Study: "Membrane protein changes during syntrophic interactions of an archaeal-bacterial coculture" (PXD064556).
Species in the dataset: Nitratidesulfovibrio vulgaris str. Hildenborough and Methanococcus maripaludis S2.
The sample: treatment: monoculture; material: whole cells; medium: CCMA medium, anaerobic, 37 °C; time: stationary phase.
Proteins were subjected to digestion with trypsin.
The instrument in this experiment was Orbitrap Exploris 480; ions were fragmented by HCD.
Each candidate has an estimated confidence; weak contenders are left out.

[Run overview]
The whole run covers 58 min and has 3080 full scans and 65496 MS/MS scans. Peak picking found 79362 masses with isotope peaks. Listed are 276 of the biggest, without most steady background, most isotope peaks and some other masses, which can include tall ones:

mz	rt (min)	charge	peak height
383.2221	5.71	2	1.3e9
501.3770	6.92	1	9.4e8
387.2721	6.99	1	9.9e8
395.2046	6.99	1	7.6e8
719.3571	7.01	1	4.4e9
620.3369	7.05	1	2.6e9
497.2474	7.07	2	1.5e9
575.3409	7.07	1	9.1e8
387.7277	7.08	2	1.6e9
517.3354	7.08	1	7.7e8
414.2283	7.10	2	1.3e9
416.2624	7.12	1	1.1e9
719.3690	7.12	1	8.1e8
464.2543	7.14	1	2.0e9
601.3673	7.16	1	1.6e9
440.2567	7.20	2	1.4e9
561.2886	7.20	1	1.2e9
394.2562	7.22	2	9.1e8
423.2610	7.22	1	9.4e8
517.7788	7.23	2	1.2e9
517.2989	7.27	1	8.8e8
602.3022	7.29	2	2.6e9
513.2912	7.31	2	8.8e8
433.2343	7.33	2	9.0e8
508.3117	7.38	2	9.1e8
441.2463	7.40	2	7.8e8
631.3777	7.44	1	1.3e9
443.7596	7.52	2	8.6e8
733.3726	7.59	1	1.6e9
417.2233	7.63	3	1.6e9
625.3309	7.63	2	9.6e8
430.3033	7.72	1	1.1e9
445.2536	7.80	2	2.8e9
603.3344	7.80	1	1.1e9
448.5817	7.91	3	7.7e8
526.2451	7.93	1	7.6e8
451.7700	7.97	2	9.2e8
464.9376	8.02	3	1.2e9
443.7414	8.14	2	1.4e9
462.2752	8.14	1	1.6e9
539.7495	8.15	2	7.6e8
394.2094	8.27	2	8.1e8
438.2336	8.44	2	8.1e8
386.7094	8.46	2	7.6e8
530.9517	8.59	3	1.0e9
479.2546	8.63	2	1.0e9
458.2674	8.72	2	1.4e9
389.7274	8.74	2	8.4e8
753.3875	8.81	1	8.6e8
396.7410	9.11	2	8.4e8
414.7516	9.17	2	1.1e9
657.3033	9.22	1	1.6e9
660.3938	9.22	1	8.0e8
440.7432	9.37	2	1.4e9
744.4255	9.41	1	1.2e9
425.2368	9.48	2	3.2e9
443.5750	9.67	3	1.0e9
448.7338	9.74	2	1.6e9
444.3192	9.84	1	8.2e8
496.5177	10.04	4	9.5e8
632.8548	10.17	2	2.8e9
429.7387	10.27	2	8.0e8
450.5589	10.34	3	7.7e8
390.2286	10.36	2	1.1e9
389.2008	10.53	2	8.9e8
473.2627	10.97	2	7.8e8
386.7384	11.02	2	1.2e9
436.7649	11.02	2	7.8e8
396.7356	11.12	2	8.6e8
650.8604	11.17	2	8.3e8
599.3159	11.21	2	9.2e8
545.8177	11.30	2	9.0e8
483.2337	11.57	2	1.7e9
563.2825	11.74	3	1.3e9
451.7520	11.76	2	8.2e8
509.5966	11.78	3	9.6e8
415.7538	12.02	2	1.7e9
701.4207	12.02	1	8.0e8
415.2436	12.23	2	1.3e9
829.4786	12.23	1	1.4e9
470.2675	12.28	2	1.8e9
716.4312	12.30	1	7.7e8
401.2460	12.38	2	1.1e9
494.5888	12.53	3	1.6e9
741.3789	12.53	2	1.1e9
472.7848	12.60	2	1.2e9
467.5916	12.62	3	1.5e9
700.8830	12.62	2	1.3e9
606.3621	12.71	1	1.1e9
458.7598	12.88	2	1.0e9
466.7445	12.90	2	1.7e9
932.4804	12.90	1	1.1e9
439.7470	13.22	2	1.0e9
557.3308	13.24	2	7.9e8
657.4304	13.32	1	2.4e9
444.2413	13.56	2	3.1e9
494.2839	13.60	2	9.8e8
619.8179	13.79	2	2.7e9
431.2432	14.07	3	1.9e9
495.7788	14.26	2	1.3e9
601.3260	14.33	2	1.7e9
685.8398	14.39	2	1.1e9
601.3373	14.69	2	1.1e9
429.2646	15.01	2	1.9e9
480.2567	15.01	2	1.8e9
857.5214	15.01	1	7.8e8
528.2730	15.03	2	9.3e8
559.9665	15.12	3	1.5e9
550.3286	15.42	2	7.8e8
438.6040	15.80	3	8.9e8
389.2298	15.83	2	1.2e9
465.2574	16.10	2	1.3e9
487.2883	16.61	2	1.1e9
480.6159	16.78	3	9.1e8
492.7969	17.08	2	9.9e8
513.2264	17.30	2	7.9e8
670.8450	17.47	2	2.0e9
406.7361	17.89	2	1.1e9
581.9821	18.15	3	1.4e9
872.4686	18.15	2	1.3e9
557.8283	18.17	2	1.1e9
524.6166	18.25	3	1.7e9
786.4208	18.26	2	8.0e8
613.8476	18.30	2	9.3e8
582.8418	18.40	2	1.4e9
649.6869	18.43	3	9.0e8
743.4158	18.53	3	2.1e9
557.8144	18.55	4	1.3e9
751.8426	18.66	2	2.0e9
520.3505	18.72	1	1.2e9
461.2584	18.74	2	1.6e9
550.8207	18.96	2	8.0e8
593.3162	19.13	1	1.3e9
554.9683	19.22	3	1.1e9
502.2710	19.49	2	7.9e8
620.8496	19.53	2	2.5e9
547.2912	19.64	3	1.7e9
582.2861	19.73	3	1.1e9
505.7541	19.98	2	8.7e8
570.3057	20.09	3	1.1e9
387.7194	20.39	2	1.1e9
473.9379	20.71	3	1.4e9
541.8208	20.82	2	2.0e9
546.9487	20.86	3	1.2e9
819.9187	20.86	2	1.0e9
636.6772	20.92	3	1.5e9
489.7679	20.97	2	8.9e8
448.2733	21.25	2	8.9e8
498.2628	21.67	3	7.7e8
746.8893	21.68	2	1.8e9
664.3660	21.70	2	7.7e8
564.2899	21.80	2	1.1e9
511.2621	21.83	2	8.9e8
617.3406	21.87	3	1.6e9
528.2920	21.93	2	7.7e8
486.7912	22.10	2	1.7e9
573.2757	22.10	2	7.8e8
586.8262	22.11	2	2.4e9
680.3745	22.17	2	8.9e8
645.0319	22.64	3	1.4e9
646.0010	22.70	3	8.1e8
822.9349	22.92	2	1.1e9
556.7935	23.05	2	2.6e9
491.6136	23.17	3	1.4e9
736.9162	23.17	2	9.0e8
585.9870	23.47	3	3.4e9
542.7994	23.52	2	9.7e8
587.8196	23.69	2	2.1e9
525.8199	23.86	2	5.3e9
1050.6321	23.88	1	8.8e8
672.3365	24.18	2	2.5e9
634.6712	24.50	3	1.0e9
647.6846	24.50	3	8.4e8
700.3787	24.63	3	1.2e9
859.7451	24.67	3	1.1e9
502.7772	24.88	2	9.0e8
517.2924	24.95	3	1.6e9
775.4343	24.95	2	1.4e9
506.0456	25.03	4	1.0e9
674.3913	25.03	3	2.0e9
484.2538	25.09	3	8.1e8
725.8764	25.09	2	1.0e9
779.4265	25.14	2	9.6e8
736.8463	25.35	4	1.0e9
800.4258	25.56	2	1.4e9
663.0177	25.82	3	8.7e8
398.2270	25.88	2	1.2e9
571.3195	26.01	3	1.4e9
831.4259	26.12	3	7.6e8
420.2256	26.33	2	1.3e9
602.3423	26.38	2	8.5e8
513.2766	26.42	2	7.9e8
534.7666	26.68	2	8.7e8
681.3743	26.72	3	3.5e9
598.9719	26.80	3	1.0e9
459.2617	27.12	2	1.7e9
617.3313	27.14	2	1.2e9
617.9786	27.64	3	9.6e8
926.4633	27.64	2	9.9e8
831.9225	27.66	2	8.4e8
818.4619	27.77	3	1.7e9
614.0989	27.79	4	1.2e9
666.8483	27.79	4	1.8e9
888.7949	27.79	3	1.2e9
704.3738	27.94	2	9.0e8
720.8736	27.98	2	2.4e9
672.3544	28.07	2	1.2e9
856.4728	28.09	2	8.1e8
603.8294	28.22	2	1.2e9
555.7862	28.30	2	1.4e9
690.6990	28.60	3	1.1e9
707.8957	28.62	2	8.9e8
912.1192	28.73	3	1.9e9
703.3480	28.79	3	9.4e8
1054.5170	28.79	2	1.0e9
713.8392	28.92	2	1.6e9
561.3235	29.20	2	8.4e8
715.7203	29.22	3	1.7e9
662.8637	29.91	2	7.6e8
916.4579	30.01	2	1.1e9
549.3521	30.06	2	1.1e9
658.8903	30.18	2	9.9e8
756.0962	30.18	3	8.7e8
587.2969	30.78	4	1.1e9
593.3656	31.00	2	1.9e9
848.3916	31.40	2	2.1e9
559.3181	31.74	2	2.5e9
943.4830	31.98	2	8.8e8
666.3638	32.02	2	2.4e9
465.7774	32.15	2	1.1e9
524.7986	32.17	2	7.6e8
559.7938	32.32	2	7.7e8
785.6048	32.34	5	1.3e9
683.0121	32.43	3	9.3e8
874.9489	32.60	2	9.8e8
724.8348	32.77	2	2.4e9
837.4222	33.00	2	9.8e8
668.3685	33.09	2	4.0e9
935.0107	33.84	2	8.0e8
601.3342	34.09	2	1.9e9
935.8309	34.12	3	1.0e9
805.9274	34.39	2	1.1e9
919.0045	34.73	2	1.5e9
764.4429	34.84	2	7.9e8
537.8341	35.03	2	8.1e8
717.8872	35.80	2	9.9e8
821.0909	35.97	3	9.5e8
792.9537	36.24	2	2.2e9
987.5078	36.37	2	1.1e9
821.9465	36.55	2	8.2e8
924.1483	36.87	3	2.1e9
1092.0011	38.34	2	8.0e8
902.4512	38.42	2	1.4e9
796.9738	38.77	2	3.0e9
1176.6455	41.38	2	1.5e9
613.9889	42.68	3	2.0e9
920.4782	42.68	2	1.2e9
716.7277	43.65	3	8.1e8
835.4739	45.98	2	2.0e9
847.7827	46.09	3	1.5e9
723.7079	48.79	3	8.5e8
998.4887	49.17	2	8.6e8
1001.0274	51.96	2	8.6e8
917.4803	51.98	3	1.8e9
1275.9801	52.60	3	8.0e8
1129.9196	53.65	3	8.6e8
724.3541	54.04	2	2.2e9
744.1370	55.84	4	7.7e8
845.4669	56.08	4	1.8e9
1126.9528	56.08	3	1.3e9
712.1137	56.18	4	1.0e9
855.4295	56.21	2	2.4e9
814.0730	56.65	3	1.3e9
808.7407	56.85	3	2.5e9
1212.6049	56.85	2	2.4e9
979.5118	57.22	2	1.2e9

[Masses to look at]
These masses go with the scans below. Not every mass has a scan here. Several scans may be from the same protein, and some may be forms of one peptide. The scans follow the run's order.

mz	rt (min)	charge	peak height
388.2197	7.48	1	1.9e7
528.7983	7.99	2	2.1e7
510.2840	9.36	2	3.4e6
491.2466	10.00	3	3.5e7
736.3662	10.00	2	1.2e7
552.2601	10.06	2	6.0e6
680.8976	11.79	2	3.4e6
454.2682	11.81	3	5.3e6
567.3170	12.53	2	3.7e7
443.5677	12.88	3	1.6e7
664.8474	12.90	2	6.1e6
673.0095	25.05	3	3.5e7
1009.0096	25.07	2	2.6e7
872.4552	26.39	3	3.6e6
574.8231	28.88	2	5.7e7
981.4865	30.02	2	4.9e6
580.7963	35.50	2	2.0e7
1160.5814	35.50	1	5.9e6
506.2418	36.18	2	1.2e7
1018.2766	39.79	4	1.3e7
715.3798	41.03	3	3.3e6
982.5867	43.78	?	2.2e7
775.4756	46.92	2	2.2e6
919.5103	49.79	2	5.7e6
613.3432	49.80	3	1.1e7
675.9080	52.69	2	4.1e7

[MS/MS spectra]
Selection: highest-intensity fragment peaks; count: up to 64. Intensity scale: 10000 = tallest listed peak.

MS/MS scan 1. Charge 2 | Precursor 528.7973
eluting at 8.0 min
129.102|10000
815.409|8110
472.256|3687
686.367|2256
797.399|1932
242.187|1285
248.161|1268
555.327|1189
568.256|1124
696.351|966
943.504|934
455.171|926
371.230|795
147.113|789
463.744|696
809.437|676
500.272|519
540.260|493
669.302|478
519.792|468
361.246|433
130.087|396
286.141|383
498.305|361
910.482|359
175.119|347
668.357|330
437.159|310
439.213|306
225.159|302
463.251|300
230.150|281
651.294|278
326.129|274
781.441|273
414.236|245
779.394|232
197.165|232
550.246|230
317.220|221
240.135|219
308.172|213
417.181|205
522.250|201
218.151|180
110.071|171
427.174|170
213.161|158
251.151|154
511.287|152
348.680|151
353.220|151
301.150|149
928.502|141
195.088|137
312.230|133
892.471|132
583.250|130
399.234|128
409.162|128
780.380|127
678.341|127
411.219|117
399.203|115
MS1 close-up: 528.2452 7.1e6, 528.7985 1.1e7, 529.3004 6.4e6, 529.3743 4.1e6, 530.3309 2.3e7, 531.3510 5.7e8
Ion assignments: 147.113 = y(1) +K | 248.161 = y(2) +T | 361.246 = y(3) +I | 498.305 = y(4) +H | 555.327 = y(5) +G | 686.367 = y(6) +M | 815.409 = y(7) +E | 943.504 = y(8) +K | 472.256 = y(8)(2+) | 242.187 = b(2) +LK | 371.230 = b(3) +E | 696.351 = b(6) +MGH | 348.680 = b(6)(2+) | 809.437 = b(7) +I | 910.482 = b(8) +T | 129.102 = y(1)-H2O | 130.087 = y(1)-NH3 | 230.150 = y(2)-H2O | 668.357 = y(6)-H2O | 797.399 = y(7)-H2O | 399.203 = y(7)-H2O(2+) | 463.251 = y(8)-H2O(2+) | 463.744 = y(8)-NH3(2+) | 225.159 = b(2)-NH3 | 353.220 = b(3)-H2O | 678.341 = b(6)-H2O | 892.471 = b(8)-H2O | 781.441 = a(7) | 519.792 = p-H2O(2+) | 195.088 = GH internal | 251.151 = HI internal | 308.172 = GHI internal | 326.129 = MGH internal | 439.213 = MGHI internal | 455.171 = EMGH internal | 110.071 = immonium H
Peptide call: LKEMGHITK
Match confidence: 0.99
Protein: Leucine--tRNA ligase (leuS, Q6LZD2)

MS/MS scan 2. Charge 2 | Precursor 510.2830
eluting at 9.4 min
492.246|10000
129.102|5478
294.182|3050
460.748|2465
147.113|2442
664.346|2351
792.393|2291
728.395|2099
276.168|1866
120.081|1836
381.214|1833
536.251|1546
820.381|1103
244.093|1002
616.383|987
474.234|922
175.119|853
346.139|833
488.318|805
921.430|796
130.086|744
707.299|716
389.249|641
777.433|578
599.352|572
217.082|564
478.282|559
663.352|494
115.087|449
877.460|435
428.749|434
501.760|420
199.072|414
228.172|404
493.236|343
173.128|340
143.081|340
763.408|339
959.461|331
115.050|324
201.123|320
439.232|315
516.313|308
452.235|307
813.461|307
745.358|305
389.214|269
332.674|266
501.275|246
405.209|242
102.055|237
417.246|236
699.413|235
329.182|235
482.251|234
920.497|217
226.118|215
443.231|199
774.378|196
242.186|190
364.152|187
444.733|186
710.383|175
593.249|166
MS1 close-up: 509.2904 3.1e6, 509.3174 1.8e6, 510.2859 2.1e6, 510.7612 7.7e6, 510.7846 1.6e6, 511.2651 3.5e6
Ion assignments: 175.119 = y(1) +R | 417.246 = y(3) +LE | 516.313 = y(4) +V | 663.352 = y(5) +M[+15.9949] | 792.393 = y(6) +E | 920.497 = y(7) +K | 460.748 = y(7)(2+) | 228.172 = b(2) +VK | 599.352 = y(5)-CH4SO | 728.395 = y(6)-CH4SO | 774.378 = y(6)-H2O | 428.749 = y(7)-CH4SO(2+) | 452.235 = y(7)-NH3(2+) | 478.282 = p-CH4SO(2+) | 501.275 = p-H2O(2+) | 102.055 = immonium E
Peptide call: VKEM[+15.9949]VLER
Match confidence: 0.90
Protein: Exosome subunit (MMP0300, Q6M0H1)
Looks chimeric with: GGEIKMETR/2 at m/z 510.76, with 115.050 = b(2) | 244.093 = b(3) | 276.168 = y(2) | 405.209 = y(3) | 536.251 = y(4) | 664.346 = y(5) | 745.358 = b(7) | 777.433 = y(6)

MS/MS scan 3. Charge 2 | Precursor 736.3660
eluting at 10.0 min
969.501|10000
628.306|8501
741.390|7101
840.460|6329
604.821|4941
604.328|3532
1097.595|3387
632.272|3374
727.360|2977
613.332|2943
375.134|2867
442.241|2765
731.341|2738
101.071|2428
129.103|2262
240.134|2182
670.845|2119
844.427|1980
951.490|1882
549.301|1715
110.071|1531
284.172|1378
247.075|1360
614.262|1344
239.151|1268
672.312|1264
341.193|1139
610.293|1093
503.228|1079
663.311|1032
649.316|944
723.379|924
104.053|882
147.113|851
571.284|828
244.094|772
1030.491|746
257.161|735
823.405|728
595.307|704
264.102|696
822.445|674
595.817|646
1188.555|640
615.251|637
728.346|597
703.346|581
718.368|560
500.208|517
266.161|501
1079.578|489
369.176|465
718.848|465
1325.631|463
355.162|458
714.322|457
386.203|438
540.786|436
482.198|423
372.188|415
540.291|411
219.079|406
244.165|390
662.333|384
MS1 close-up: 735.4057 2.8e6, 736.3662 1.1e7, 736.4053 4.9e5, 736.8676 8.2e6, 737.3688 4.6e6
Ion assignments: 147.113 = y(1) +K | 284.172 = y(2) +H | 341.193 = y(3) +G | 442.241 = y(4) +T | 571.284 = y(5) +E | 628.306 = y(6) +G | 741.390 = y(7) +I | 840.460 = y(8) +V | 969.501 = y(9) +E | 1097.595 = y(10) +K | 549.301 = y(10)(2+) | 613.332 = y(11)(2+) +Q | 670.845 = y(12)(2+) +D | 247.075 = b(2) +MD | 375.134 = b(3) +Q | 503.228 = b(4) +K | 632.272 = b(5) +E | 731.341 = b(6) +V | 844.427 = b(7) +I | 1030.491 = b(9) +GE | 1188.555 = b(11) +TG | 663.311 = b(12)(2+) +H | 129.103 = y(1)-H2O | 266.161 = y(2)-H2O | 610.293 = y(6)-H2O | 723.379 = y(7)-H2O | 822.445 = y(8)-H2O | 951.490 = y(9)-H2O | 1079.578 = y(10)-H2O | 540.786 = y(10)-NH3(2+) | 604.328 = y(11)-H2O(2+) | 604.821 = y(11)-NH3(2+) | 662.333 = y(12)-NH3(2+) | 614.262 = b(5)-H2O | 615.251 = b(5)-NH3 | 219.079 = a(2) | 703.346 = a(6) | 727.360 = p-H2O(2+) | 244.094 = DQ internal | 257.161 = QK internal | 372.188 = DQK internal | 386.203 = QKE internal | 101.071 = immonium Q | 104.053 = immonium M | 110.071 = immonium H
Peptide call: MDQKEVIGETGHK
Match confidence: 0.99
Protein: Leucine--tRNA ligase (leuS, Q6LZD2)

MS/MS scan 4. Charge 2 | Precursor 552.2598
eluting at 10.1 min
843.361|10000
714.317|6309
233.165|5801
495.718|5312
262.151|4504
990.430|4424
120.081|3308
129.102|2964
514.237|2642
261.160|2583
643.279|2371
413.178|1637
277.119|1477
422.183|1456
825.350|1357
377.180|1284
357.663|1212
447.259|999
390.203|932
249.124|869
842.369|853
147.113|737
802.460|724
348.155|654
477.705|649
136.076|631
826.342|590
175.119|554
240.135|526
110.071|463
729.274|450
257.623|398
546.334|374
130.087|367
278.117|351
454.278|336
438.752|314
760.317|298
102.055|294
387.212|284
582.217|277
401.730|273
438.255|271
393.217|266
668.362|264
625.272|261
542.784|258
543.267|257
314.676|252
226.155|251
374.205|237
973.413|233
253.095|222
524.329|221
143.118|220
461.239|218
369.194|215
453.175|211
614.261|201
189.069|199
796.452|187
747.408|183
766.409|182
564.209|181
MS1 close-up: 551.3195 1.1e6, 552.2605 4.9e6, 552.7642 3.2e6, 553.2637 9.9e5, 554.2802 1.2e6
Ion assignments: 175.119 = y(1) +R | 262.151 = y(2) +S | 377.180 = y(3) +D | 514.237 = y(4) +H | 257.623 = y(4)(2+) | 643.279 = y(5) +E | 714.317 = y(6) +A | 357.663 = y(6)(2+) | 843.361 = y(7) +E | 422.183 = y(7)(2+) | 990.430 = y(8) +F | 495.718 = y(8)(2+) | 261.160 = b(2) +IF | 390.203 = b(3) +E | 461.239 = b(4) +A | 842.369 = b(7) +EHD | 625.272 = y(5)-H2O | 825.350 = y(7)-H2O | 826.342 = y(7)-NH3 | 413.178 = y(7)-H2O(2+) | 233.165 = a(2) | 249.124 = FE-CO internal | 253.095 = HD internal | 277.119 = FE internal | 348.155 = FEA internal | 453.175 = AEHD internal | 102.055 = immonium E | 110.071 = immonium H | 120.081 = immonium F
Peptide call: IFEAEHDSR
Match confidence: 0.99
Protein: Leucine--tRNA ligase (leuS, Q6LZD2)

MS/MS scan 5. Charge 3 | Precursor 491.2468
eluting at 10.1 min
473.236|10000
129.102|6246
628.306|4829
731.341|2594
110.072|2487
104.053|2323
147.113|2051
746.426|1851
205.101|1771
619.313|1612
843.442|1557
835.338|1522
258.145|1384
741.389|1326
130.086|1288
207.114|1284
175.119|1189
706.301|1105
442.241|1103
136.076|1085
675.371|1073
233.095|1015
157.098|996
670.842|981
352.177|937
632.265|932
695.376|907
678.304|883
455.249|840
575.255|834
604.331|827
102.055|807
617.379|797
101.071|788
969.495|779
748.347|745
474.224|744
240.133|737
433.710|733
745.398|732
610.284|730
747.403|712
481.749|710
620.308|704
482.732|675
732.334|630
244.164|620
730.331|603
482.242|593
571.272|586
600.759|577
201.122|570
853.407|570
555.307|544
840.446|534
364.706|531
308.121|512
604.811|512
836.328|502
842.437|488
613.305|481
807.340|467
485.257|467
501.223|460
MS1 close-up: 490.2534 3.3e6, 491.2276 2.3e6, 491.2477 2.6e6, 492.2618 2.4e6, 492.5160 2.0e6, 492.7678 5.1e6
Same neutral mass as scan 3, in a different charge state and at about the same time. Recurring here: scan 3's b(6), y(1), y(4), y(6), y(7), y(8), y(9) and y(12)(2+).
Ion assignments: 147.113 = y(1) +K | 442.241 = y(4) +TGH | 628.306 = y(6) +GE | 741.389 = y(7) +I | 840.446 = y(8) +V | 969.495 = y(9) +E | 485.257 = y(9)(2+) | 670.842 = y(12)(2+) +DQK | 632.265 = b(5) | 731.341 = b(6) +V | 129.102 = y(1)-H2O | 130.086 = y(1)-NH3 | 610.284 = y(6)-H2O | 604.331 = y(11)-H2O(2+) | 604.811 = y(11)-NH3(2+) | 308.121 = b(5)-NH3(2+) | 101.071 = immonium Q | 102.055 = immonium E | 104.053 = immonium M | 110.072 = immonium H
Peptide call: MDQKEVIGETGHK
Match confidence: 0.99
Protein: Leucine--tRNA ligase (leuS, Q6LZD2)

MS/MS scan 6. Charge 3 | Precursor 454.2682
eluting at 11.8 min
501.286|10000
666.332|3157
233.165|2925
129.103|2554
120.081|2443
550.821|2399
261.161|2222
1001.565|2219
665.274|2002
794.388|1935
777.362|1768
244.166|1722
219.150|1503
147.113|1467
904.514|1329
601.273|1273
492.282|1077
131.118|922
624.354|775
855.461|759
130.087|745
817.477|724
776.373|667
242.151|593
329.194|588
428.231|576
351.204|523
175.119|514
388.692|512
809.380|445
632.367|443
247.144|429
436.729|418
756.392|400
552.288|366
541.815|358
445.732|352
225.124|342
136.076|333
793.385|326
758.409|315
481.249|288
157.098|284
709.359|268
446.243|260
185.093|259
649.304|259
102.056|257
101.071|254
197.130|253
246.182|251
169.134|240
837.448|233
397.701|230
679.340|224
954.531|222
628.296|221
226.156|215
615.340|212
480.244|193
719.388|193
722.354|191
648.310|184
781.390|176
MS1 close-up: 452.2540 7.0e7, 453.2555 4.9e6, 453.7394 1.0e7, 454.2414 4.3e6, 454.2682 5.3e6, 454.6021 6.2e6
Ion assignments: 147.113 = y(1) +K | 246.182 = y(2) +V | 632.367 = y(5) +EEK | 817.477 = y(7) +GK | 904.514 = y(8) +S | 1001.565 = y(9) +P | 501.286 = y(9)(2+) | 550.821 = y(10)(2+) +V | 624.354 = y(11)(2+) +F | 261.161 = b(2) +IF | 129.103 = y(1)-H2O | 130.087 = y(1)-NH3 | 615.340 = y(5)-NH3 | 492.282 = y(9)-H2O(2+) | 541.815 = y(10)-H2O(2+) | 233.165 = a(2) | 157.098 = PS-CO internal | 169.134 = VP-CO internal | 185.093 = PS internal | 197.130 = VP internal | 219.150 = FV-CO internal | 247.144 = FV internal | 628.296 = PSGKEE internal | 102.056 = immonium E | 120.081 = immonium F
Peptide call: IFVPSGKEEKVK
Match confidence: 0.99
Protein: Exosome subunit (MMP0300, Q6M0H1)

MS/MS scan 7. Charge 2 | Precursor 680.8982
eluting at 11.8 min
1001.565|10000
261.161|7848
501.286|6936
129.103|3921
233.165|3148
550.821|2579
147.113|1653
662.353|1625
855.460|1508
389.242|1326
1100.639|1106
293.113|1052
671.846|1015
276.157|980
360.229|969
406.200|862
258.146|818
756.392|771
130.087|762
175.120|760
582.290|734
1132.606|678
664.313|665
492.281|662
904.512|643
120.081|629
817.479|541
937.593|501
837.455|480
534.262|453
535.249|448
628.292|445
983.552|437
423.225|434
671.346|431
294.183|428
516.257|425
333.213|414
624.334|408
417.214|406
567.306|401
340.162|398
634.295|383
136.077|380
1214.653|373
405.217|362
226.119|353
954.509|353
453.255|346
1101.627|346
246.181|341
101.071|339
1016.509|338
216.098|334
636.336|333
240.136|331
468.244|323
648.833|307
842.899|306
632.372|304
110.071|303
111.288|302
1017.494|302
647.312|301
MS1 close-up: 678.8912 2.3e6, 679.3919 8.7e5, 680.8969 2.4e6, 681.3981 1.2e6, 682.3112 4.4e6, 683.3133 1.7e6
Same neutral mass as scan 6, in a different charge state and at about the same time. Shared peaks include scan 6's b(2), y(1), y(2), y(7), y(8), y(9), y(9)(2+) and y(10)(2+).
Ion assignments: 147.113 = y(1) +K | 246.181 = y(2) +V | 817.479 = y(7) | 904.512 = y(8) +S | 1001.565 = y(9) +P | 501.286 = y(9)(2+) | 1100.639 = y(10) +V | 550.821 = y(10)(2+) | 261.161 = b(2) +IF | 360.229 = b(3) +V | 129.103 = y(1)-H2O | 130.087 = y(1)-NH3 | 983.552 = y(9)-H2O | 492.281 = y(9)-H2O(2+) | 233.165 = a(2) | 240.136 = KE-H2O internal | 258.146 = KE internal | 628.292 = PSGKEE internal | 120.081 = immonium F
Peptide call: IFVPSGKEEKVK
Match confidence: 0.99
Protein: Exosome subunit (MMP0300, Q6M0H1)

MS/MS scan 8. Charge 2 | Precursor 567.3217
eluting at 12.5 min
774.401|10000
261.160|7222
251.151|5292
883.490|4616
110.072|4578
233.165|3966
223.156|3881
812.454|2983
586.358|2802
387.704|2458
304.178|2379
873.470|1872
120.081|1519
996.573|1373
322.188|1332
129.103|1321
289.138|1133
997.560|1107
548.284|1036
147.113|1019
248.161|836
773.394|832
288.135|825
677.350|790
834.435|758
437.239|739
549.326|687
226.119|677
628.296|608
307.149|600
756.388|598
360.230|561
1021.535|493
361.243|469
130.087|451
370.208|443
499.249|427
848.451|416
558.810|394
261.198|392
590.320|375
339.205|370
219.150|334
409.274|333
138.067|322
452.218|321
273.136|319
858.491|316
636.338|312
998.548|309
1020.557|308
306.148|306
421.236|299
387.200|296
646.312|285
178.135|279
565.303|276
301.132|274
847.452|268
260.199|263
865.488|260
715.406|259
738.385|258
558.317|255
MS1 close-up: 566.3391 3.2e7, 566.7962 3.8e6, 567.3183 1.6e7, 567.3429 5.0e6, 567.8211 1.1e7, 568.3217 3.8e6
Against scan 7, the neutral mass is about 227.15 Da lighter. Recurring here: that scan's b(2), b(3) and y(1). Moved by the same mass, divided by the ion's charge: scan 7's y(7) to 590.320 (y(5) here), y(8) to 677.350 (y(6) here), y(9) to 774.401 (y(7) here), y(9)(2+) to 387.704 (y(7)(2+) here), y(10) to 873.470 (y(8) here).
Ion assignments: 147.113 = y(1) +K | 590.320 = y(5) | 677.350 = y(6) +S | 774.401 = y(7) +P | 387.704 = y(7)(2+) | 873.470 = y(8) +V | 437.239 = y(8)(2+) | 261.160 = b(2) +IF | 360.230 = b(3) +V | 129.103 = y(1)-H2O | 130.087 = y(1)-NH3 | 756.388 = y(7)-H2O | 233.165 = a(2) | 370.208 = PSGK internal | 499.249 = PSGKE internal | 628.296 = PSGKEE internal | 120.081 = immonium F
Peptide call: IFVPSGKEEK
Match confidence: 0.90
Protein: Exosome subunit (MMP0300, Q6M0H1)

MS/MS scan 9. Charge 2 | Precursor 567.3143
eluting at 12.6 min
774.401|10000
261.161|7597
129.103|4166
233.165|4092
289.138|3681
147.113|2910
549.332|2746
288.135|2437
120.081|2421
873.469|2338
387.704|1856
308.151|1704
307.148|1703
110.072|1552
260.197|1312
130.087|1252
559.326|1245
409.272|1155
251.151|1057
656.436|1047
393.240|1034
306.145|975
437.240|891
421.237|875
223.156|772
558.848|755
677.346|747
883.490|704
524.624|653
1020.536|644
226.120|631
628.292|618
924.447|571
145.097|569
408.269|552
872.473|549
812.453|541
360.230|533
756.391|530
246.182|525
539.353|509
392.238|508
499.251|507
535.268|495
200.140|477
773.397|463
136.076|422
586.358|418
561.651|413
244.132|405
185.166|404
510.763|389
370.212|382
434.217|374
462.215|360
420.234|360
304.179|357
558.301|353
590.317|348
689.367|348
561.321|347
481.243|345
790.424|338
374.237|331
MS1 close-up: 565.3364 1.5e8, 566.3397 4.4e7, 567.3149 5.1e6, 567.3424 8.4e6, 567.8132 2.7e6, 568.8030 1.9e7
The same precursor as scan 8 and at about the same time. Recurring here: that scan's b(3), y(1), y(5), y(6), y(7), y(7)(2+), y(8) and y(8)(2+).
Ion assignments: 147.113 = y(1) +K | 590.317 = y(5) | 677.346 = y(6) +S | 774.401 = y(7) +P | 387.704 = y(7)(2+) | 873.469 = y(8) +V | 437.240 = y(8)(2+) | 1020.536 = y(9) +F | 261.161 = b(2) +IF | 360.230 = b(3) +V | 129.103 = y(1)-H2O | 130.087 = y(1)-NH3 | 756.391 = y(7)-H2O | 233.165 = a(2) | 370.212 = PSGK internal | 499.251 = PSGKE internal | 628.292 = PSGKEE internal | 120.081 = immonium F
Peptide call: IFVPSGKEEK
Match confidence: 0.99
Protein: Exosome subunit (MMP0300, Q6M0H1)

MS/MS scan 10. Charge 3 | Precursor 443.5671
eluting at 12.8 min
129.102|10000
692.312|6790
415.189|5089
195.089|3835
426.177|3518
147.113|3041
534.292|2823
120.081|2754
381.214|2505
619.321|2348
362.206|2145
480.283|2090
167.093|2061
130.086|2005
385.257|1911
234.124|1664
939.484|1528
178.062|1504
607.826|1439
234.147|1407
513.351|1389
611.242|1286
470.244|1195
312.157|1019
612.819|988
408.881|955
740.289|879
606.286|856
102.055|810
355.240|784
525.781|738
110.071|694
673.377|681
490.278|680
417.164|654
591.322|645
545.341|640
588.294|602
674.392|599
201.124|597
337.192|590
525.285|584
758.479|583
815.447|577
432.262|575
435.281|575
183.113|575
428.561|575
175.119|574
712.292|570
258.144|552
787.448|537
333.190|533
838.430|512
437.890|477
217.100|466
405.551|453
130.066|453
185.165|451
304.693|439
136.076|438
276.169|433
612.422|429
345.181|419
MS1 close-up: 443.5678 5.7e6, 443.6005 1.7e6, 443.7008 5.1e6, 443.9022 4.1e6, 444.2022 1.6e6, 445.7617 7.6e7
Ion assignments: 147.113 = y(1) +K | 234.147 = y(2) +S | 381.214 = y(3) +F | 480.283 = y(4) +V | 304.693 = y(5)(2+) +K | 362.206 = y(6)(2+) +D | 838.430 = y(7) +D | 939.484 = y(8) +T | 470.244 = y(8)(2+) | 534.292 = y(9)(2+) +K | 607.826 = y(10)(2+) +F | 405.551 = y(10)(3+) | 606.286 = b(5) | 129.102 = y(1)-H2O | 130.086 = y(1)-NH3 | 525.285 = y(9)-H2O(2+) | 525.781 = y(9)-NH3(2+) | 234.124 = a(2) | 437.890 = p-NH3(3+) | 345.181 = KTD internal | 120.081 = immonium F
Peptide call: NFKTDDKVFSK
Match confidence: 0.99
Protein: Leucine--tRNA ligase (leuS, Q6LZD2)
Looks chimeric with: RIYGEPVKPLR/3 at m/z 443.27, with 175.119 = y(1) | 385.257 = y(3) | 490.278 = b(4) | 513.351 = y(4) | 612.422 = y(5) | 619.321 = b(5) | 815.447 = b(7)

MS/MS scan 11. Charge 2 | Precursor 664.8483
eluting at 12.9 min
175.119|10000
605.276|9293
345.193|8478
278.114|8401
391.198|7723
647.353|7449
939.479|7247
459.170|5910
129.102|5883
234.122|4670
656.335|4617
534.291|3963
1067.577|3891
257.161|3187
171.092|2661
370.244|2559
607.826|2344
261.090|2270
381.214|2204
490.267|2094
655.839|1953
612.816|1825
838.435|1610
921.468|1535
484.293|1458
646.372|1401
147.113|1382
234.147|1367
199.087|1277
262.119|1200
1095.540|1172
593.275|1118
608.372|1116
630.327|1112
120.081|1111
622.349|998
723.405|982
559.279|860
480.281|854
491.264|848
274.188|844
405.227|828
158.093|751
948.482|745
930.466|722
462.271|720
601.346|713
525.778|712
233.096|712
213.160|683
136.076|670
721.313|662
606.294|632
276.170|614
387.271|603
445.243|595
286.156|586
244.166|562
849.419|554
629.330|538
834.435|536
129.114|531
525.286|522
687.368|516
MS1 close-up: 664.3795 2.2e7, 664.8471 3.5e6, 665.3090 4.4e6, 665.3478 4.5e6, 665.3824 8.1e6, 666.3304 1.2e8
Same neutral mass as scan 10, at another charge and at about the same time. Recurring here: scan 10's y(1), y(2), y(3), y(4), y(7), y(8), y(9)(2+) and y(10)(2+).
Ion assignments: 147.113 = y(1) +K | 234.147 = y(2) +S | 381.214 = y(3) +F | 480.281 = y(4) +V | 608.372 = y(5) +K | 723.405 = y(6) +D | 838.435 = y(7) +D | 939.479 = y(8) +T | 1067.577 = y(9) +K | 534.291 = y(9)(2+) | 607.826 = y(10)(2+) +F | 262.119 = b(2) +NF | 491.264 = b(4) +KT | 606.294 = b(5) +D | 721.313 = b(6) +D | 849.419 = b(7) +K | 948.482 = b(8) +V | 1095.540 = b(9) +F | 129.102 = y(1)-H2O | 462.271 = y(4)-H2O | 921.468 = y(8)-H2O | 525.286 = y(9)-H2O(2+) | 525.778 = y(9)-NH3(2+) | 930.466 = b(8)-H2O | 234.122 = a(2) | 655.839 = p-H2O(2+) | 656.335 = p-NH3(2+) | 490.267 = DKVF internal | 120.081 = immonium F
Peptide call: NFKTDDKVFSK
Match confidence: 0.99
Protein: Leucine--tRNA ligase (leuS, Q6LZD2)

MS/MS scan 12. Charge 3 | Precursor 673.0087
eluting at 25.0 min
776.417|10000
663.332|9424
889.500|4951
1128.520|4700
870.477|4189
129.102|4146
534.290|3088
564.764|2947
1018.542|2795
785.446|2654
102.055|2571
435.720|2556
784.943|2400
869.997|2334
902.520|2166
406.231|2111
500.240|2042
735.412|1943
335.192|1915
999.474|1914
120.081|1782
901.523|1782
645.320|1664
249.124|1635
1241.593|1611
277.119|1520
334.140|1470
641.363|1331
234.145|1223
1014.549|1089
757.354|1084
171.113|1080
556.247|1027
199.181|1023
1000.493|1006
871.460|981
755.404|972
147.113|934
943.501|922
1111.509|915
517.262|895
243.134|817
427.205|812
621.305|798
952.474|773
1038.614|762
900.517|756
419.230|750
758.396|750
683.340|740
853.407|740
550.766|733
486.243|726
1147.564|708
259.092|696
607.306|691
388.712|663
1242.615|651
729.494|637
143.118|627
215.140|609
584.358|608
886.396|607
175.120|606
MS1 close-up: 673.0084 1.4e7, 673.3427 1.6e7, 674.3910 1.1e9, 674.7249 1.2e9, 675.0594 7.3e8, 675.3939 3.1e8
Ion assignments: 147.113 = y(1) +K | 234.145 = y(2) +S | 335.192 = y(3) +T | 406.231 = y(4) +A | 534.290 = y(5) +Q | 663.332 = y(6) +E | 776.417 = y(7) +L | 388.712 = y(7)(2+) | 889.500 = y(8) +L | 1018.542 = y(9) +E | 952.474 = y(17)(2+) | 171.113 = b(2) +LG | 641.363 = b(6) | 755.404 = b(7) +N | 435.720 = b(8)(2+) +D | 999.474 = b(9) +E | 500.240 = b(9)(2+) | 1128.520 = b(10) +E | 564.764 = b(10)(2+) | 1241.593 = b(11) +L | 621.305 = b(11)(2+) | 129.102 = y(1)-H2O | 517.262 = y(5)-NH3 | 645.320 = y(6)-H2O | 853.407 = b(8)-NH3 | 427.205 = b(8)-NH3(2+) | 556.247 = b(10)-NH3(2+) | 143.118 = a(2) | 215.140 = EL-CO internal | 243.134 = EL internal | 259.092 = EE internal | 102.055 = immonium E
Peptide call: LGVKDQNDEELLEQATSK
Match confidence: 0.99
Protein: a variant or close relative of Leucine--tRNA ligase (leuS, Q6LZD2)

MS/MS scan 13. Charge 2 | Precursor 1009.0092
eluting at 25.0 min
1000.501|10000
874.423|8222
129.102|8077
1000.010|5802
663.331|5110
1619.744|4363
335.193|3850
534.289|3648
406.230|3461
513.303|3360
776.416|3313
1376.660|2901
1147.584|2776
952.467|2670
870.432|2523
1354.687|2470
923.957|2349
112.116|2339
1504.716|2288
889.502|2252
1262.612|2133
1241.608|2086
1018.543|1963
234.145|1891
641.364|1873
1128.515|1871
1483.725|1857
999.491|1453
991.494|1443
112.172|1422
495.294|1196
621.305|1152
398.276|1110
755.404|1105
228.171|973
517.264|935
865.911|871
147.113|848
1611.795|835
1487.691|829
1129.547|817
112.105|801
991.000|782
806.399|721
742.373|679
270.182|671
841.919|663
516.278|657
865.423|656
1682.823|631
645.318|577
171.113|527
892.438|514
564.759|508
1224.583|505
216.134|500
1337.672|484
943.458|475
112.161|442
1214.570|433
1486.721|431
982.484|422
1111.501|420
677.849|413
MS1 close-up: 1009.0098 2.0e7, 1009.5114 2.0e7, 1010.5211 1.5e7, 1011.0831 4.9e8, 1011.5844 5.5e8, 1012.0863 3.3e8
Same neutral mass as scan 12, at another charge and at about the same time. Shared peaks include scan 12's y(3), y(4), y(5), y(6), y(7), y(8), y(9) and y(17)(2+).
Ion assignments: 147.113 = y(1) +K | 234.145 = y(2) +S | 335.193 = y(3) +T | 406.230 = y(4) +A | 534.289 = y(5) +Q | 663.331 = y(6) +E | 776.416 = y(7) +L | 889.502 = y(8) +L | 1018.543 = y(9) +E | 1147.584 = y(10) +E | 1262.612 = y(11) +D | 1376.660 = y(12) +N | 1504.716 = y(13) +Q | 1619.744 = y(14) +D | 874.423 = y(15)(2+) +K | 923.957 = y(16)(2+) +V | 952.467 = y(17)(2+) +G | 171.113 = b(2) +LG | 270.182 = b(3) +V | 398.276 = b(4) +K | 513.303 = b(5) +D | 641.364 = b(6) +Q | 755.404 = b(7) +N | 870.432 = b(8) +D | 1128.515 = b(10) +EE | 564.759 = b(10)(2+) | 1241.608 = b(11) +L | 621.305 = b(11)(2+) | 1354.687 = b(12) +L | 677.849 = b(12)(2+) | 1483.725 = b(13) +E | 742.373 = b(13)(2+) | 1611.795 = b(14) +Q | 806.399 = b(14)(2+) | 1682.823 = b(15) +A | 841.919 = b(15)(2+) | 892.438 = b(16)(2+) +T | 129.102 = y(1)-H2O | 216.134 = y(2)-H2O | 516.278 = y(5)-H2O | 517.264 = y(5)-NH3 | 645.318 = y(6)-H2O | 1487.691 = y(13)-NH3 | 865.423 = y(15)-H2O(2+) | 865.911 = y(15)-NH3(2+) | 943.458 = y(17)-H2O(2+) | 495.294 = b(5)-H2O | 1111.501 = b(10)-NH3 | 1224.583 = b(11)-NH3 | 1337.672 = b(12)-NH3 | 1000.010 = p-H2O(2+) | 1000.501 = p-NH3(2+) | 228.171 = VK internal
Peptide call: LGVKDQNDEELLEQATSK
Match confidence: 0.99
Protein: a variant or close relative of Leucine--tRNA ligase (leuS, Q6LZD2)

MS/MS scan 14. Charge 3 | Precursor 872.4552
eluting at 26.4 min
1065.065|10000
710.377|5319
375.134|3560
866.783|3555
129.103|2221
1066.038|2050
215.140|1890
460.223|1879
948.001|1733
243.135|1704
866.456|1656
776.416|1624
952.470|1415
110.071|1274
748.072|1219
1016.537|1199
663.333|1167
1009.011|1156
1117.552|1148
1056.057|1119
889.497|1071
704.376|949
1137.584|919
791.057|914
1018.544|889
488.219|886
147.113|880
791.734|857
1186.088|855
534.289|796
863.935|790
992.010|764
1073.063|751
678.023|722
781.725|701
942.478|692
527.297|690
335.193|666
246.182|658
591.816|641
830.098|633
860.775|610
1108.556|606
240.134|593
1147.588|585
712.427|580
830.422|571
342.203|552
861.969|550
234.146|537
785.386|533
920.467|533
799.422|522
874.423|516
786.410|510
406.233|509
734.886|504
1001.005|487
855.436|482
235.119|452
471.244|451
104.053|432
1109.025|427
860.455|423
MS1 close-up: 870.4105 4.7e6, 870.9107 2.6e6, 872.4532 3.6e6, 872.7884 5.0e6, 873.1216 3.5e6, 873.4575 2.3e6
Compared with scan 12, this peptide measures about 598.34 Da heavier. The peaks in common include scan 12's y(3), y(4), y(5), y(6), y(7), y(8), y(9) and y(17)(2+). Shifted by that mass, divided by the ion's charge: scan 12's b(8)(2+) to 734.886 (b(13)(2+) here), b(10)(2+) to 863.935 (b(15)(2+) here), b(11)(2+) to 920.467 (b(16)(2+) here).
Ion assignments: 147.113 = y(1) +K | 234.146 = y(2) +S | 335.193 = y(3) +T | 406.233 = y(4) +A | 534.289 = y(5) +Q | 663.333 = y(6) +E | 776.416 = y(7) +L | 889.497 = y(8) +L | 1018.544 = y(9) +E | 1147.588 = y(10) +E | 874.423 = y(15)(2+) | 952.470 = y(17)(2+) +GV | 1009.011 = y(18)(2+) +L | 1073.063 = y(19)(2+) +K | 1137.584 = y(20)(2+) +E | 243.135 = b(2) +EI | 342.203 = b(3) +V | 471.244 = b(4) +E | 712.427 = b(6) +KL | 734.886 = b(13)(2+) | 863.935 = b(15)(2+) +EE | 920.467 = b(16)(2+) +L | 129.103 = y(1)-H2O | 215.140 = a(2) | 866.456 = p-H2O(3+) | 866.783 = p-NH3(3+)
Peptide call: EIVEKLGVKDQNDEELLEQATSK
Match confidence: 0.99
Protein: a variant or close relative of Leucine--tRNA ligase (leuS, Q6LZD2)

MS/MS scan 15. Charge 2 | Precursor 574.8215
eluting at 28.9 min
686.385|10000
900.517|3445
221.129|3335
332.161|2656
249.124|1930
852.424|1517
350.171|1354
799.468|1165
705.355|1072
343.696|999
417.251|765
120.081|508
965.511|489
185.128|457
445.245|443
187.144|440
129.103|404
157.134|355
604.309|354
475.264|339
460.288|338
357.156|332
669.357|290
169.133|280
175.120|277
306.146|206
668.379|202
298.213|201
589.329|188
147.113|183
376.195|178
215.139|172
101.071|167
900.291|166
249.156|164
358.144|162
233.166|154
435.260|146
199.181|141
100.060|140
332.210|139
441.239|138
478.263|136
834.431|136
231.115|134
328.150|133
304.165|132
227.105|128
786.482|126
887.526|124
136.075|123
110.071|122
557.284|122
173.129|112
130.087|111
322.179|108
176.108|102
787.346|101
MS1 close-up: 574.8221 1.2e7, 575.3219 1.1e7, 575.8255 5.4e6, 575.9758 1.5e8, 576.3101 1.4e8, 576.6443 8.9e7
Ion assignments: 175.120 = y(1) +R | 460.288 = y(4) +TIA | 589.329 = y(5) +E | 686.385 = y(6) +P | 343.696 = y(6)(2+) | 799.468 = y(7) +I | 900.517 = y(8) +T | 249.124 = b(2) +TF | 350.171 = b(3) +T | 668.379 = y(6)-H2O | 669.357 = y(6)-NH3 | 231.115 = b(2)-H2O | 332.161 = b(3)-H2O | 445.245 = b(4)-H2O | 221.129 = a(2) | 322.179 = a(3) | 157.134 = IA-CO internal | 185.128 = IA internal | 187.144 = TI-CO internal | 215.139 = TI internal | 227.105 = PE internal | 328.150 = PET internal | 120.081 = immonium F
Peptide call: TFTIPETIAR
Match confidence: 0.99
Protein: Leucine--tRNA ligase (leuS, Q6LZD2)

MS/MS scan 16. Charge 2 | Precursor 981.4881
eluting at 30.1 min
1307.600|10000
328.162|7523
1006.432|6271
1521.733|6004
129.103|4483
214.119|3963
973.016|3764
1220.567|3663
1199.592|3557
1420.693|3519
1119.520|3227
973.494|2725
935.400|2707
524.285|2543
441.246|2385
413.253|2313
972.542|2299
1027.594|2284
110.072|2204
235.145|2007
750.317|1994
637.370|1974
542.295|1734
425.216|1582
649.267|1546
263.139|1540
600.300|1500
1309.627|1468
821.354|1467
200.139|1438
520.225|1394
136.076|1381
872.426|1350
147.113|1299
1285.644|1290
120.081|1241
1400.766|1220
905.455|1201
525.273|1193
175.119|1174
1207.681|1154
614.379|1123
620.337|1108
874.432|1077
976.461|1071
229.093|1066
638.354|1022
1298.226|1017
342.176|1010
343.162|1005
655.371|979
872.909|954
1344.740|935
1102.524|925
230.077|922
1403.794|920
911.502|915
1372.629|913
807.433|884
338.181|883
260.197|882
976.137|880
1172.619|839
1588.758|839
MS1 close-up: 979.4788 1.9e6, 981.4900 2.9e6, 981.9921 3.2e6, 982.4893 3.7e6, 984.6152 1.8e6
Ion assignments: 147.113 = y(1) +K | 520.225 = y(4) +DEE | 649.267 = y(5) +E | 750.317 = y(6) +T | 821.354 = y(7) +A | 935.400 = y(8) +N | 1006.432 = y(9) +A | 1119.520 = y(10) +I | 1220.567 = y(11) +T | 1307.600 = y(12) +S | 1420.693 = y(13) +I | 1521.733 = y(14) +T | 214.119 = b(2) +VN | 328.162 = b(3) +N | 441.246 = b(4) +I | 542.295 = b(5) +T | 129.103 = y(1)-H2O | 524.285 = b(5)-H2O | 525.273 = b(5)-NH3 | 637.370 = b(6)-H2O | 638.354 = b(6)-NH3 | 413.253 = a(4) | 229.093 = NN internal | 342.176 = NNI internal
Peptide call: VNNITISTIANATEDEEK
Match confidence: 0.99
Protein: Exosome subunit (MMP0300, Q6M0H1)

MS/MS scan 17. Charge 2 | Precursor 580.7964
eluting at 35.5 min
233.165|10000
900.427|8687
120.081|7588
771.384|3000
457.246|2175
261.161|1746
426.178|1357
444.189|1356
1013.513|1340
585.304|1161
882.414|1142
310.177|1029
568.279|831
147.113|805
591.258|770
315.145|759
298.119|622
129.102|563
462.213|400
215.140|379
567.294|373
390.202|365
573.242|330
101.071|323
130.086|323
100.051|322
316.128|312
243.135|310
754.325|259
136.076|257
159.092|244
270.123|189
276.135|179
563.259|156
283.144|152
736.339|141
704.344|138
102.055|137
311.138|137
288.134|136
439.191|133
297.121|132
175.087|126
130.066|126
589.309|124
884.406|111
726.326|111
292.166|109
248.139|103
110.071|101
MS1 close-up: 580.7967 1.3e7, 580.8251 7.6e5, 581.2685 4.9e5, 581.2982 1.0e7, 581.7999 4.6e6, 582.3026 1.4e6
Ion assignments: 147.113 = y(1) +K | 310.177 = y(2) +Y | 457.246 = y(3) +F | 585.304 = y(4) +Q | 771.384 = y(5) +W | 900.427 = y(6) +E | 1013.513 = y(7) +I | 261.161 = b(2) +FI | 390.202 = b(3) +E | 704.344 = b(5) +WQ | 129.102 = y(1)-H2O | 130.086 = y(1)-NH3 | 292.166 = y(2)-H2O | 567.294 = y(4)-H2O | 568.279 = y(4)-NH3 | 882.414 = y(6)-H2O | 233.165 = a(2) | 215.140 = IE-CO internal | 243.135 = IE internal | 248.139 = QF-CO internal | 276.135 = QF internal | 283.144 = FY-CO internal | 288.134 = EW-CO internal | 298.119 = EW-H2O internal | 311.138 = FY internal | 315.145 = WQ internal | 316.128 = EW internal | 426.178 = EWQ-H2O internal | 444.189 = EWQ internal | 462.213 = WQF internal | 591.258 = EWQF internal | 101.071 = immonium Q | 102.055 = immonium E | 120.081 = immonium F | 136.076 = immonium Y | 159.092 = immonium W
Peptide call: FIEWQFYK
Match confidence: 0.99
Protein: Leucine--tRNA ligase (leuS, Q6LZD2)

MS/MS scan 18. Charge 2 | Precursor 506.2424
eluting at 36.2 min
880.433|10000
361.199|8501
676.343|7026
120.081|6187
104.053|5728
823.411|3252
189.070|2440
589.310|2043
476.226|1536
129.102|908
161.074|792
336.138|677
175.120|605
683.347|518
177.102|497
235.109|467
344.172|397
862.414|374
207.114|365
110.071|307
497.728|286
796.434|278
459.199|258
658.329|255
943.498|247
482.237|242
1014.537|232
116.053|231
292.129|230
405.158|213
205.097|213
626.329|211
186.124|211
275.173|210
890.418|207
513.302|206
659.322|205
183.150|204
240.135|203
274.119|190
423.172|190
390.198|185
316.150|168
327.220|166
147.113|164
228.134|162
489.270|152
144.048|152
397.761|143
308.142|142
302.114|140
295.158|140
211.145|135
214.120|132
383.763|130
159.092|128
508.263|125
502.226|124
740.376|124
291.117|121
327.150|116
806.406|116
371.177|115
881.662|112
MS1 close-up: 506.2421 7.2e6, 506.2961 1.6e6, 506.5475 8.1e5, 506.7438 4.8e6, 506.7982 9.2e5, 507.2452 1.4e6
Ion assignments: 175.120 = y(1) +R | 361.199 = y(2) +W | 476.226 = y(3) +D | 589.310 = y(4) +L | 295.158 = y(4)(2+) | 676.343 = y(5) +S | 823.411 = y(6) +F | 880.433 = y(7) +G | 189.070 = b(2) +MG | 336.138 = b(3) +F | 423.172 = b(4) +S | 344.172 = y(2)-NH3 | 459.199 = y(3)-NH3 | 658.329 = y(5)-H2O | 659.322 = y(5)-NH3 | 405.158 = b(4)-H2O | 161.074 = a(2) | 308.142 = a(3) | 497.728 = p-NH3(2+) | 177.102 = GF-CO internal | 205.097 = GF internal | 207.114 = FS-CO internal | 235.109 = FS internal | 274.119 = DW-CO internal | 292.129 = GFS internal | 302.114 = DW internal | 316.150 = SLD internal | 104.053 = immonium M | 120.081 = immonium F | 159.092 = immonium W
Peptide call: MGFSLDWR
Match confidence: 0.99
Protein: Leucine--tRNA ligase (leuS, Q6LZD2)

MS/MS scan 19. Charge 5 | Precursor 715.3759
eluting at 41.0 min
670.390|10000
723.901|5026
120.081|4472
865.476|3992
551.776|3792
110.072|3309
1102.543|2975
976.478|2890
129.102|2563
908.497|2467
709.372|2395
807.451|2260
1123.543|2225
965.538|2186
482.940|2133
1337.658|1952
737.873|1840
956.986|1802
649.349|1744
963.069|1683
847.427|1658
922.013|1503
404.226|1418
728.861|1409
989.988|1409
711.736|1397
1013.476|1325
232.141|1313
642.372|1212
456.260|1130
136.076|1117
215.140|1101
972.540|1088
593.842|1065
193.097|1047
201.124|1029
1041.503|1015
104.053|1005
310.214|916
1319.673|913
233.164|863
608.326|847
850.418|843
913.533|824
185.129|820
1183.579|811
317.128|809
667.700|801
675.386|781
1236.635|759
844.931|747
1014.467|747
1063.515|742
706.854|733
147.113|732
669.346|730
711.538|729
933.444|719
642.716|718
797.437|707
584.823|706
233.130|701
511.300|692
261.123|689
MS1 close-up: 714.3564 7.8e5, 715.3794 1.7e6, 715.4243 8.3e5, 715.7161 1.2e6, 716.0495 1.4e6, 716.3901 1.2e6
Ion assignments: 593.842 = y(11)(2+) | 675.386 = y(12)(2+) +Y | 723.901 = y(13)(2+) +P | 482.940 = y(13)(3+) | 797.437 = y(14)(2+) +F | 989.988 = b(17)(2+) | 1063.515 = b(18)(2+) +F | 233.130 = y(4)-NH3(2+) | 233.164 = a(2) | 110.072 = immonium H | 120.081 = immonium F | 136.076 = immonium Y
Peptide call: IFEAEHDSRDKFFITAAFPYLNGVLHAGHLR picked at isotope +1
Match confidence: 0.60
Alternatives: anything else, 0.40
Protein: Leucine--tRNA ligase (leuS, Q6LZD2), if the peptide is right

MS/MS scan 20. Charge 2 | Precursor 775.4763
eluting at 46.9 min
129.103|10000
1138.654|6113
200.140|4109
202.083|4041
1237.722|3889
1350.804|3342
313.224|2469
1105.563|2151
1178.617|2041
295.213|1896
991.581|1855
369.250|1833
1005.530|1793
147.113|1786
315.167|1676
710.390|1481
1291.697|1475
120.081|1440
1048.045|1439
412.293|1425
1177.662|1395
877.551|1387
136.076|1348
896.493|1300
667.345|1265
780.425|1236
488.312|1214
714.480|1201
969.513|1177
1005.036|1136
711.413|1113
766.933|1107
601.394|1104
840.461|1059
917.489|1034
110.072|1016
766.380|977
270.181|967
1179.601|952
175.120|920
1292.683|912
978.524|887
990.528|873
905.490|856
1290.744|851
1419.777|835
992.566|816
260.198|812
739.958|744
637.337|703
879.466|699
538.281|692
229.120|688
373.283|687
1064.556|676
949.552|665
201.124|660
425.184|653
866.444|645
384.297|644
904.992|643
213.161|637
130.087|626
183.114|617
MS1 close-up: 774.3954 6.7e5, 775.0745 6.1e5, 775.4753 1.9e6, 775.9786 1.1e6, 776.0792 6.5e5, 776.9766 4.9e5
Ion assignments: 147.113 = y(1) +K | 260.198 = y(2) +I | 373.283 = y(3) +L | 488.312 = y(4) +D | 601.394 = y(5) +I | 714.480 = y(6) +I | 877.551 = y(7) +Y | 991.581 = y(8) +N | 1138.654 = y(9) +F | 1237.722 = y(10) +V | 1350.804 = y(11) +L | 739.958 = y(12)(2+) +K | 200.140 = b(2) +AK | 313.224 = b(3) +L | 412.293 = b(4) +V | 949.552 = b(8) | 1177.662 = b(10) +ID | 1290.744 = b(11) +L | 129.103 = y(1)-H2O | 130.087 = y(1)-NH3 | 183.114 = b(2)-NH3 | 295.213 = b(3)-H2O | 384.297 = a(4) | 201.124 = ID-CO internal | 213.161 = LV internal | 229.120 = ID internal | 425.184 = FNY internal | 120.081 = immonium F | 136.076 = immonium Y
Peptide call: AKLVFNYIIDLIK
Match confidence: 0.99
Protein: Exosome subunit (MMP0300, Q6M0H1)

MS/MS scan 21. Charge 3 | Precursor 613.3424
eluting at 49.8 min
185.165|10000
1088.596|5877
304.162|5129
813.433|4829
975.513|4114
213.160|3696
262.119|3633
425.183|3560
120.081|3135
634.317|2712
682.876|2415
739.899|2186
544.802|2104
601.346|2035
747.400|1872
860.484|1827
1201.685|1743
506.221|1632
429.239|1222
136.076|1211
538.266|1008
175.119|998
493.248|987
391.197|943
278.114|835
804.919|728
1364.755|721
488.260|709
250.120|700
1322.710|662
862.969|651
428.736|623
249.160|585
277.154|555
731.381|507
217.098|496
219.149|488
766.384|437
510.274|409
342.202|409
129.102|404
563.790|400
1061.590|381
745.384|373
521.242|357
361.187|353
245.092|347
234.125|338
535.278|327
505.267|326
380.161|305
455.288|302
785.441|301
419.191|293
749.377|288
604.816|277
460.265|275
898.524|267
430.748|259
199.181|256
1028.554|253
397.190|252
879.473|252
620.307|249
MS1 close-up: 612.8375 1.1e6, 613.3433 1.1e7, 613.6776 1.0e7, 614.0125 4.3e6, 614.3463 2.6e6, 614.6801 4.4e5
Ion assignments: 175.119 = y(1) +R | 304.162 = y(2) +E | 419.191 = y(3) +D | 506.221 = y(4) +S | 634.317 = y(5) +K | 747.400 = y(6) +I | 860.484 = y(7) +L | 430.748 = y(7)(2+) | 975.513 = y(8) +D | 488.260 = y(8)(2+) | 1088.596 = y(9) +I | 544.802 = y(9)(2+) | 1201.685 = y(10) +I | 601.346 = y(10)(2+) | 1364.755 = y(11) +Y | 682.876 = y(11)(2+) | 739.899 = y(12)(2+) +N | 813.433 = y(13)(2+) +F | 862.969 = y(14)(2+) +V | 213.160 = b(2) +LV | 731.381 = y(12)-NH3(2+) | 804.919 = y(13)-NH3(2+) | 620.307 = b(5)-NH3 | 185.165 = a(2) | 234.125 = FN-CO internal | 249.160 = YI-CO internal | 250.120 = NY-CO internal | 262.119 = FN internal | 277.154 = YI internal | 278.114 = NY internal | 342.202 = IID internal | 361.187 = VFN internal | 391.197 = NYI internal | 425.183 = FNY internal | 455.288 = IIDL internal | 505.267 = YIID internal | 538.266 = FNYI internal | 120.081 = immonium F | 136.076 = immonium Y
Peptide call: LVFNYIIDLIKSDER
Match confidence: 0.99
Protein: Exosome subunit (MMP0300, Q6M0H1)

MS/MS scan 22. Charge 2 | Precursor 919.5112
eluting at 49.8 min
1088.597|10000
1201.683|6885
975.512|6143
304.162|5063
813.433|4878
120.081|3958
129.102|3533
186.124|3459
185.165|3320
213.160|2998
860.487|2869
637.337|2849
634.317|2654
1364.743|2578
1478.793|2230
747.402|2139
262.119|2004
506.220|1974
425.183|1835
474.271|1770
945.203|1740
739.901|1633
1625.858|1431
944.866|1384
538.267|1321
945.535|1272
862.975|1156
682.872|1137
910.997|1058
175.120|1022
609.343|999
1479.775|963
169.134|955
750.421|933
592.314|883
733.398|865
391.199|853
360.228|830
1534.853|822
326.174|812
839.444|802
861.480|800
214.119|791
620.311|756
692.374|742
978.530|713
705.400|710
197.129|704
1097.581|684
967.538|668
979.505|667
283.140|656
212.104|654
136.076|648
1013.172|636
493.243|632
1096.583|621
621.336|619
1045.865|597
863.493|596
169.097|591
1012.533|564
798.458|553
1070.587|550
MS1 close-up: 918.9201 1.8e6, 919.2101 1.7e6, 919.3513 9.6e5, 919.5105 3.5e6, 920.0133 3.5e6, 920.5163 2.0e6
The same neutral mass as scan 21, in a different charge state and at about the same time. Recurring here: that scan's y(8), y(9), y(10), y(11), y(11)(2+), y(12)(2+), y(13)(2+) and y(14)(2+).
Ion assignments: 175.120 = y(1) +R | 304.162 = y(2) +E | 506.220 = y(4) +SD | 634.317 = y(5) +K | 747.402 = y(6) +I | 860.487 = y(7) +L | 975.512 = y(8) +D | 1088.597 = y(9) +I | 1201.683 = y(10) +I | 1364.743 = y(11) +Y | 682.872 = y(11)(2+) | 1478.793 = y(12) +N | 739.901 = y(12)(2+) | 1625.858 = y(13) +F | 813.433 = y(13)(2+) | 862.975 = y(14)(2+) +V | 213.160 = b(2) +LV | 360.228 = b(3) +F | 474.271 = b(4) +N | 637.337 = b(5) +Y | 750.421 = b(6) +I | 978.530 = b(8) +ID | 1534.853 = b(13) | 1070.587 = y(9)-H2O | 620.311 = b(5)-NH3 | 733.398 = b(6)-NH3 | 185.165 = a(2) | 609.343 = a(5) | 910.997 = p-NH3(2+) | 262.119 = FN internal | 391.199 = NYI internal | 425.183 = FNY internal | 538.267 = FNYI internal | 120.081 = immonium F | 136.076 = immonium Y
Peptide call: LVFNYIIDLIKSDER
Match confidence: 0.99
Protein: Exosome subunit (MMP0300, Q6M0H1)

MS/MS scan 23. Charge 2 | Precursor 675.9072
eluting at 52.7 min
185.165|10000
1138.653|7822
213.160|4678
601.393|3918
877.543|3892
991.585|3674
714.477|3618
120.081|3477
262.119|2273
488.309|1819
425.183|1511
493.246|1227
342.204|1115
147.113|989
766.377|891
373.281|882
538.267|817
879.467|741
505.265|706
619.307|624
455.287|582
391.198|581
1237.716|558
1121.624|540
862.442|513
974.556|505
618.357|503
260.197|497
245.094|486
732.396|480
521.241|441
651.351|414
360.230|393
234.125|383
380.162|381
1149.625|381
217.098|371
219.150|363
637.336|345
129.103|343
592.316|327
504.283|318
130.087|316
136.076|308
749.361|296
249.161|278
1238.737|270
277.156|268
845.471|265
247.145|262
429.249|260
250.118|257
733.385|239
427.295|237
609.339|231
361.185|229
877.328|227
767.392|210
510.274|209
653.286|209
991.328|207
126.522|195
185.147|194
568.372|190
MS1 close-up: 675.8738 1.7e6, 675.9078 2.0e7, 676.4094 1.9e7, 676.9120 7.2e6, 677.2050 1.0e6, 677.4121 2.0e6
Relative to scan 20, the neutral mass is about 199.14 Da lighter. Shared peaks include scan 20's y(3), y(4), y(5), y(6), y(7), y(8), y(9) and y(10). Shifted by that mass: that scan's b(4) to 213.160 (b(2) here).
Ion assignments: 147.113 = y(1) +K | 260.197 = y(2) +I | 373.281 = y(3) +L | 488.309 = y(4) +D | 601.393 = y(5) +I | 714.477 = y(6) +I | 877.543 = y(7) +Y | 991.585 = y(8) +N | 1138.653 = y(9) +F | 1237.716 = y(10) +V | 213.160 = b(2) +LV | 360.230 = b(3) +F | 637.336 = b(5) +NY | 129.103 = y(1)-H2O | 130.087 = y(1)-NH3 | 974.556 = y(8)-NH3 | 1121.624 = y(9)-NH3 | 185.165 = a(2) | 609.339 = a(5) | 219.150 = VF-CO internal | 234.125 = FN-CO internal | 247.145 = VF internal | 249.161 = YI-CO internal | 262.119 = FN internal | 277.156 = YI internal | 342.204 = IID internal | 391.198 = NYI internal | 425.183 = FNY internal | 455.287 = IIDL internal | 504.283 = NYII internal | 505.265 = YIID internal | 538.267 = FNYI internal | 120.081 = immonium F | 136.076 = immonium Y
Peptide call: LVFNYIIDLIK
Match confidence: 0.99
Protein: Exosome subunit (MMP0300, Q6M0H1)

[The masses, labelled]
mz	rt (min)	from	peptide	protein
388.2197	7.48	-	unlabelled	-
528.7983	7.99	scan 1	LKEMGHITK	leuS
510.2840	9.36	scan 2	VKEM[+15.9949]VLER	Exosome subunit (Q6M0H1)
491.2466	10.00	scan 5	MDQKEVIGETGHK	leuS
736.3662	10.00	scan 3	MDQKEVIGETGHK	leuS
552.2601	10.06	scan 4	IFEAEHDSR	leuS
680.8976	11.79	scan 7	IFVPSGKEEKVK	Exosome subunit (Q6M0H1)
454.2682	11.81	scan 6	IFVPSGKEEKVK	Exosome subunit (Q6M0H1)
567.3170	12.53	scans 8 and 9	IFVPSGKEEK	Exosome subunit (Q6M0H1)
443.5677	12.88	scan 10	NFKTDDKVFSK	leuS
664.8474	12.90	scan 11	NFKTDDKVFSK	leuS
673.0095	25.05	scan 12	LGVKDQNDEELLEQATSK	a variant or close relative of leuS
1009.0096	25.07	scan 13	LGVKDQNDEELLEQATSK	a variant or close relative of leuS
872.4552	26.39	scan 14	EIVEKLGVKDQNDEELLEQATSK	a variant or close relative of leuS
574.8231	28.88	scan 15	TFTIPETIAR	leuS
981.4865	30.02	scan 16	VNNITISTIANATEDEEK	Exosome subunit (Q6M0H1)
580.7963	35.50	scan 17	FIEWQFYK	leuS
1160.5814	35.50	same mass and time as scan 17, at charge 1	FIEWQFYK	leuS
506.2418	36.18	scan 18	MGFSLDWR	leuS
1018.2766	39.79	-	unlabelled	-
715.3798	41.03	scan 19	IFEAEHDSRDKFFITAAFPYLNGVLHAGHLR picked at isotope +1 (uncertain)	leuS, if the peptide is right
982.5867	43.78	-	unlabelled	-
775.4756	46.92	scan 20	AKLVFNYIIDLIK	Exosome subunit (Q6M0H1)
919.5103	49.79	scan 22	LVFNYIIDLIKSDER	Exosome subunit (Q6M0H1)
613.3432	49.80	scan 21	LVFNYIIDLIKSDER	Exosome subunit (Q6M0H1)
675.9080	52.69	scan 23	LVFNYIIDLIK	Exosome subunit (Q6M0H1)

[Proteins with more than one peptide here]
- Scans 1, 3, 4, 5, 10, 11, 12, 13, 14, 15, 17 and 18: 9 peptides of Leucine--tRNA ligase (leuS, Q6LZD2) or of its close relatives. Scan 19 may belong here too.
- Scans 2, 6, 7, 8, 9, 16, 20, 21, 22 and 23: 7 peptides of Exosome subunit (MMP0300, Q6M0H1). These scans cover residues 2-19, 64-80 and 129-146 of its 153 residues.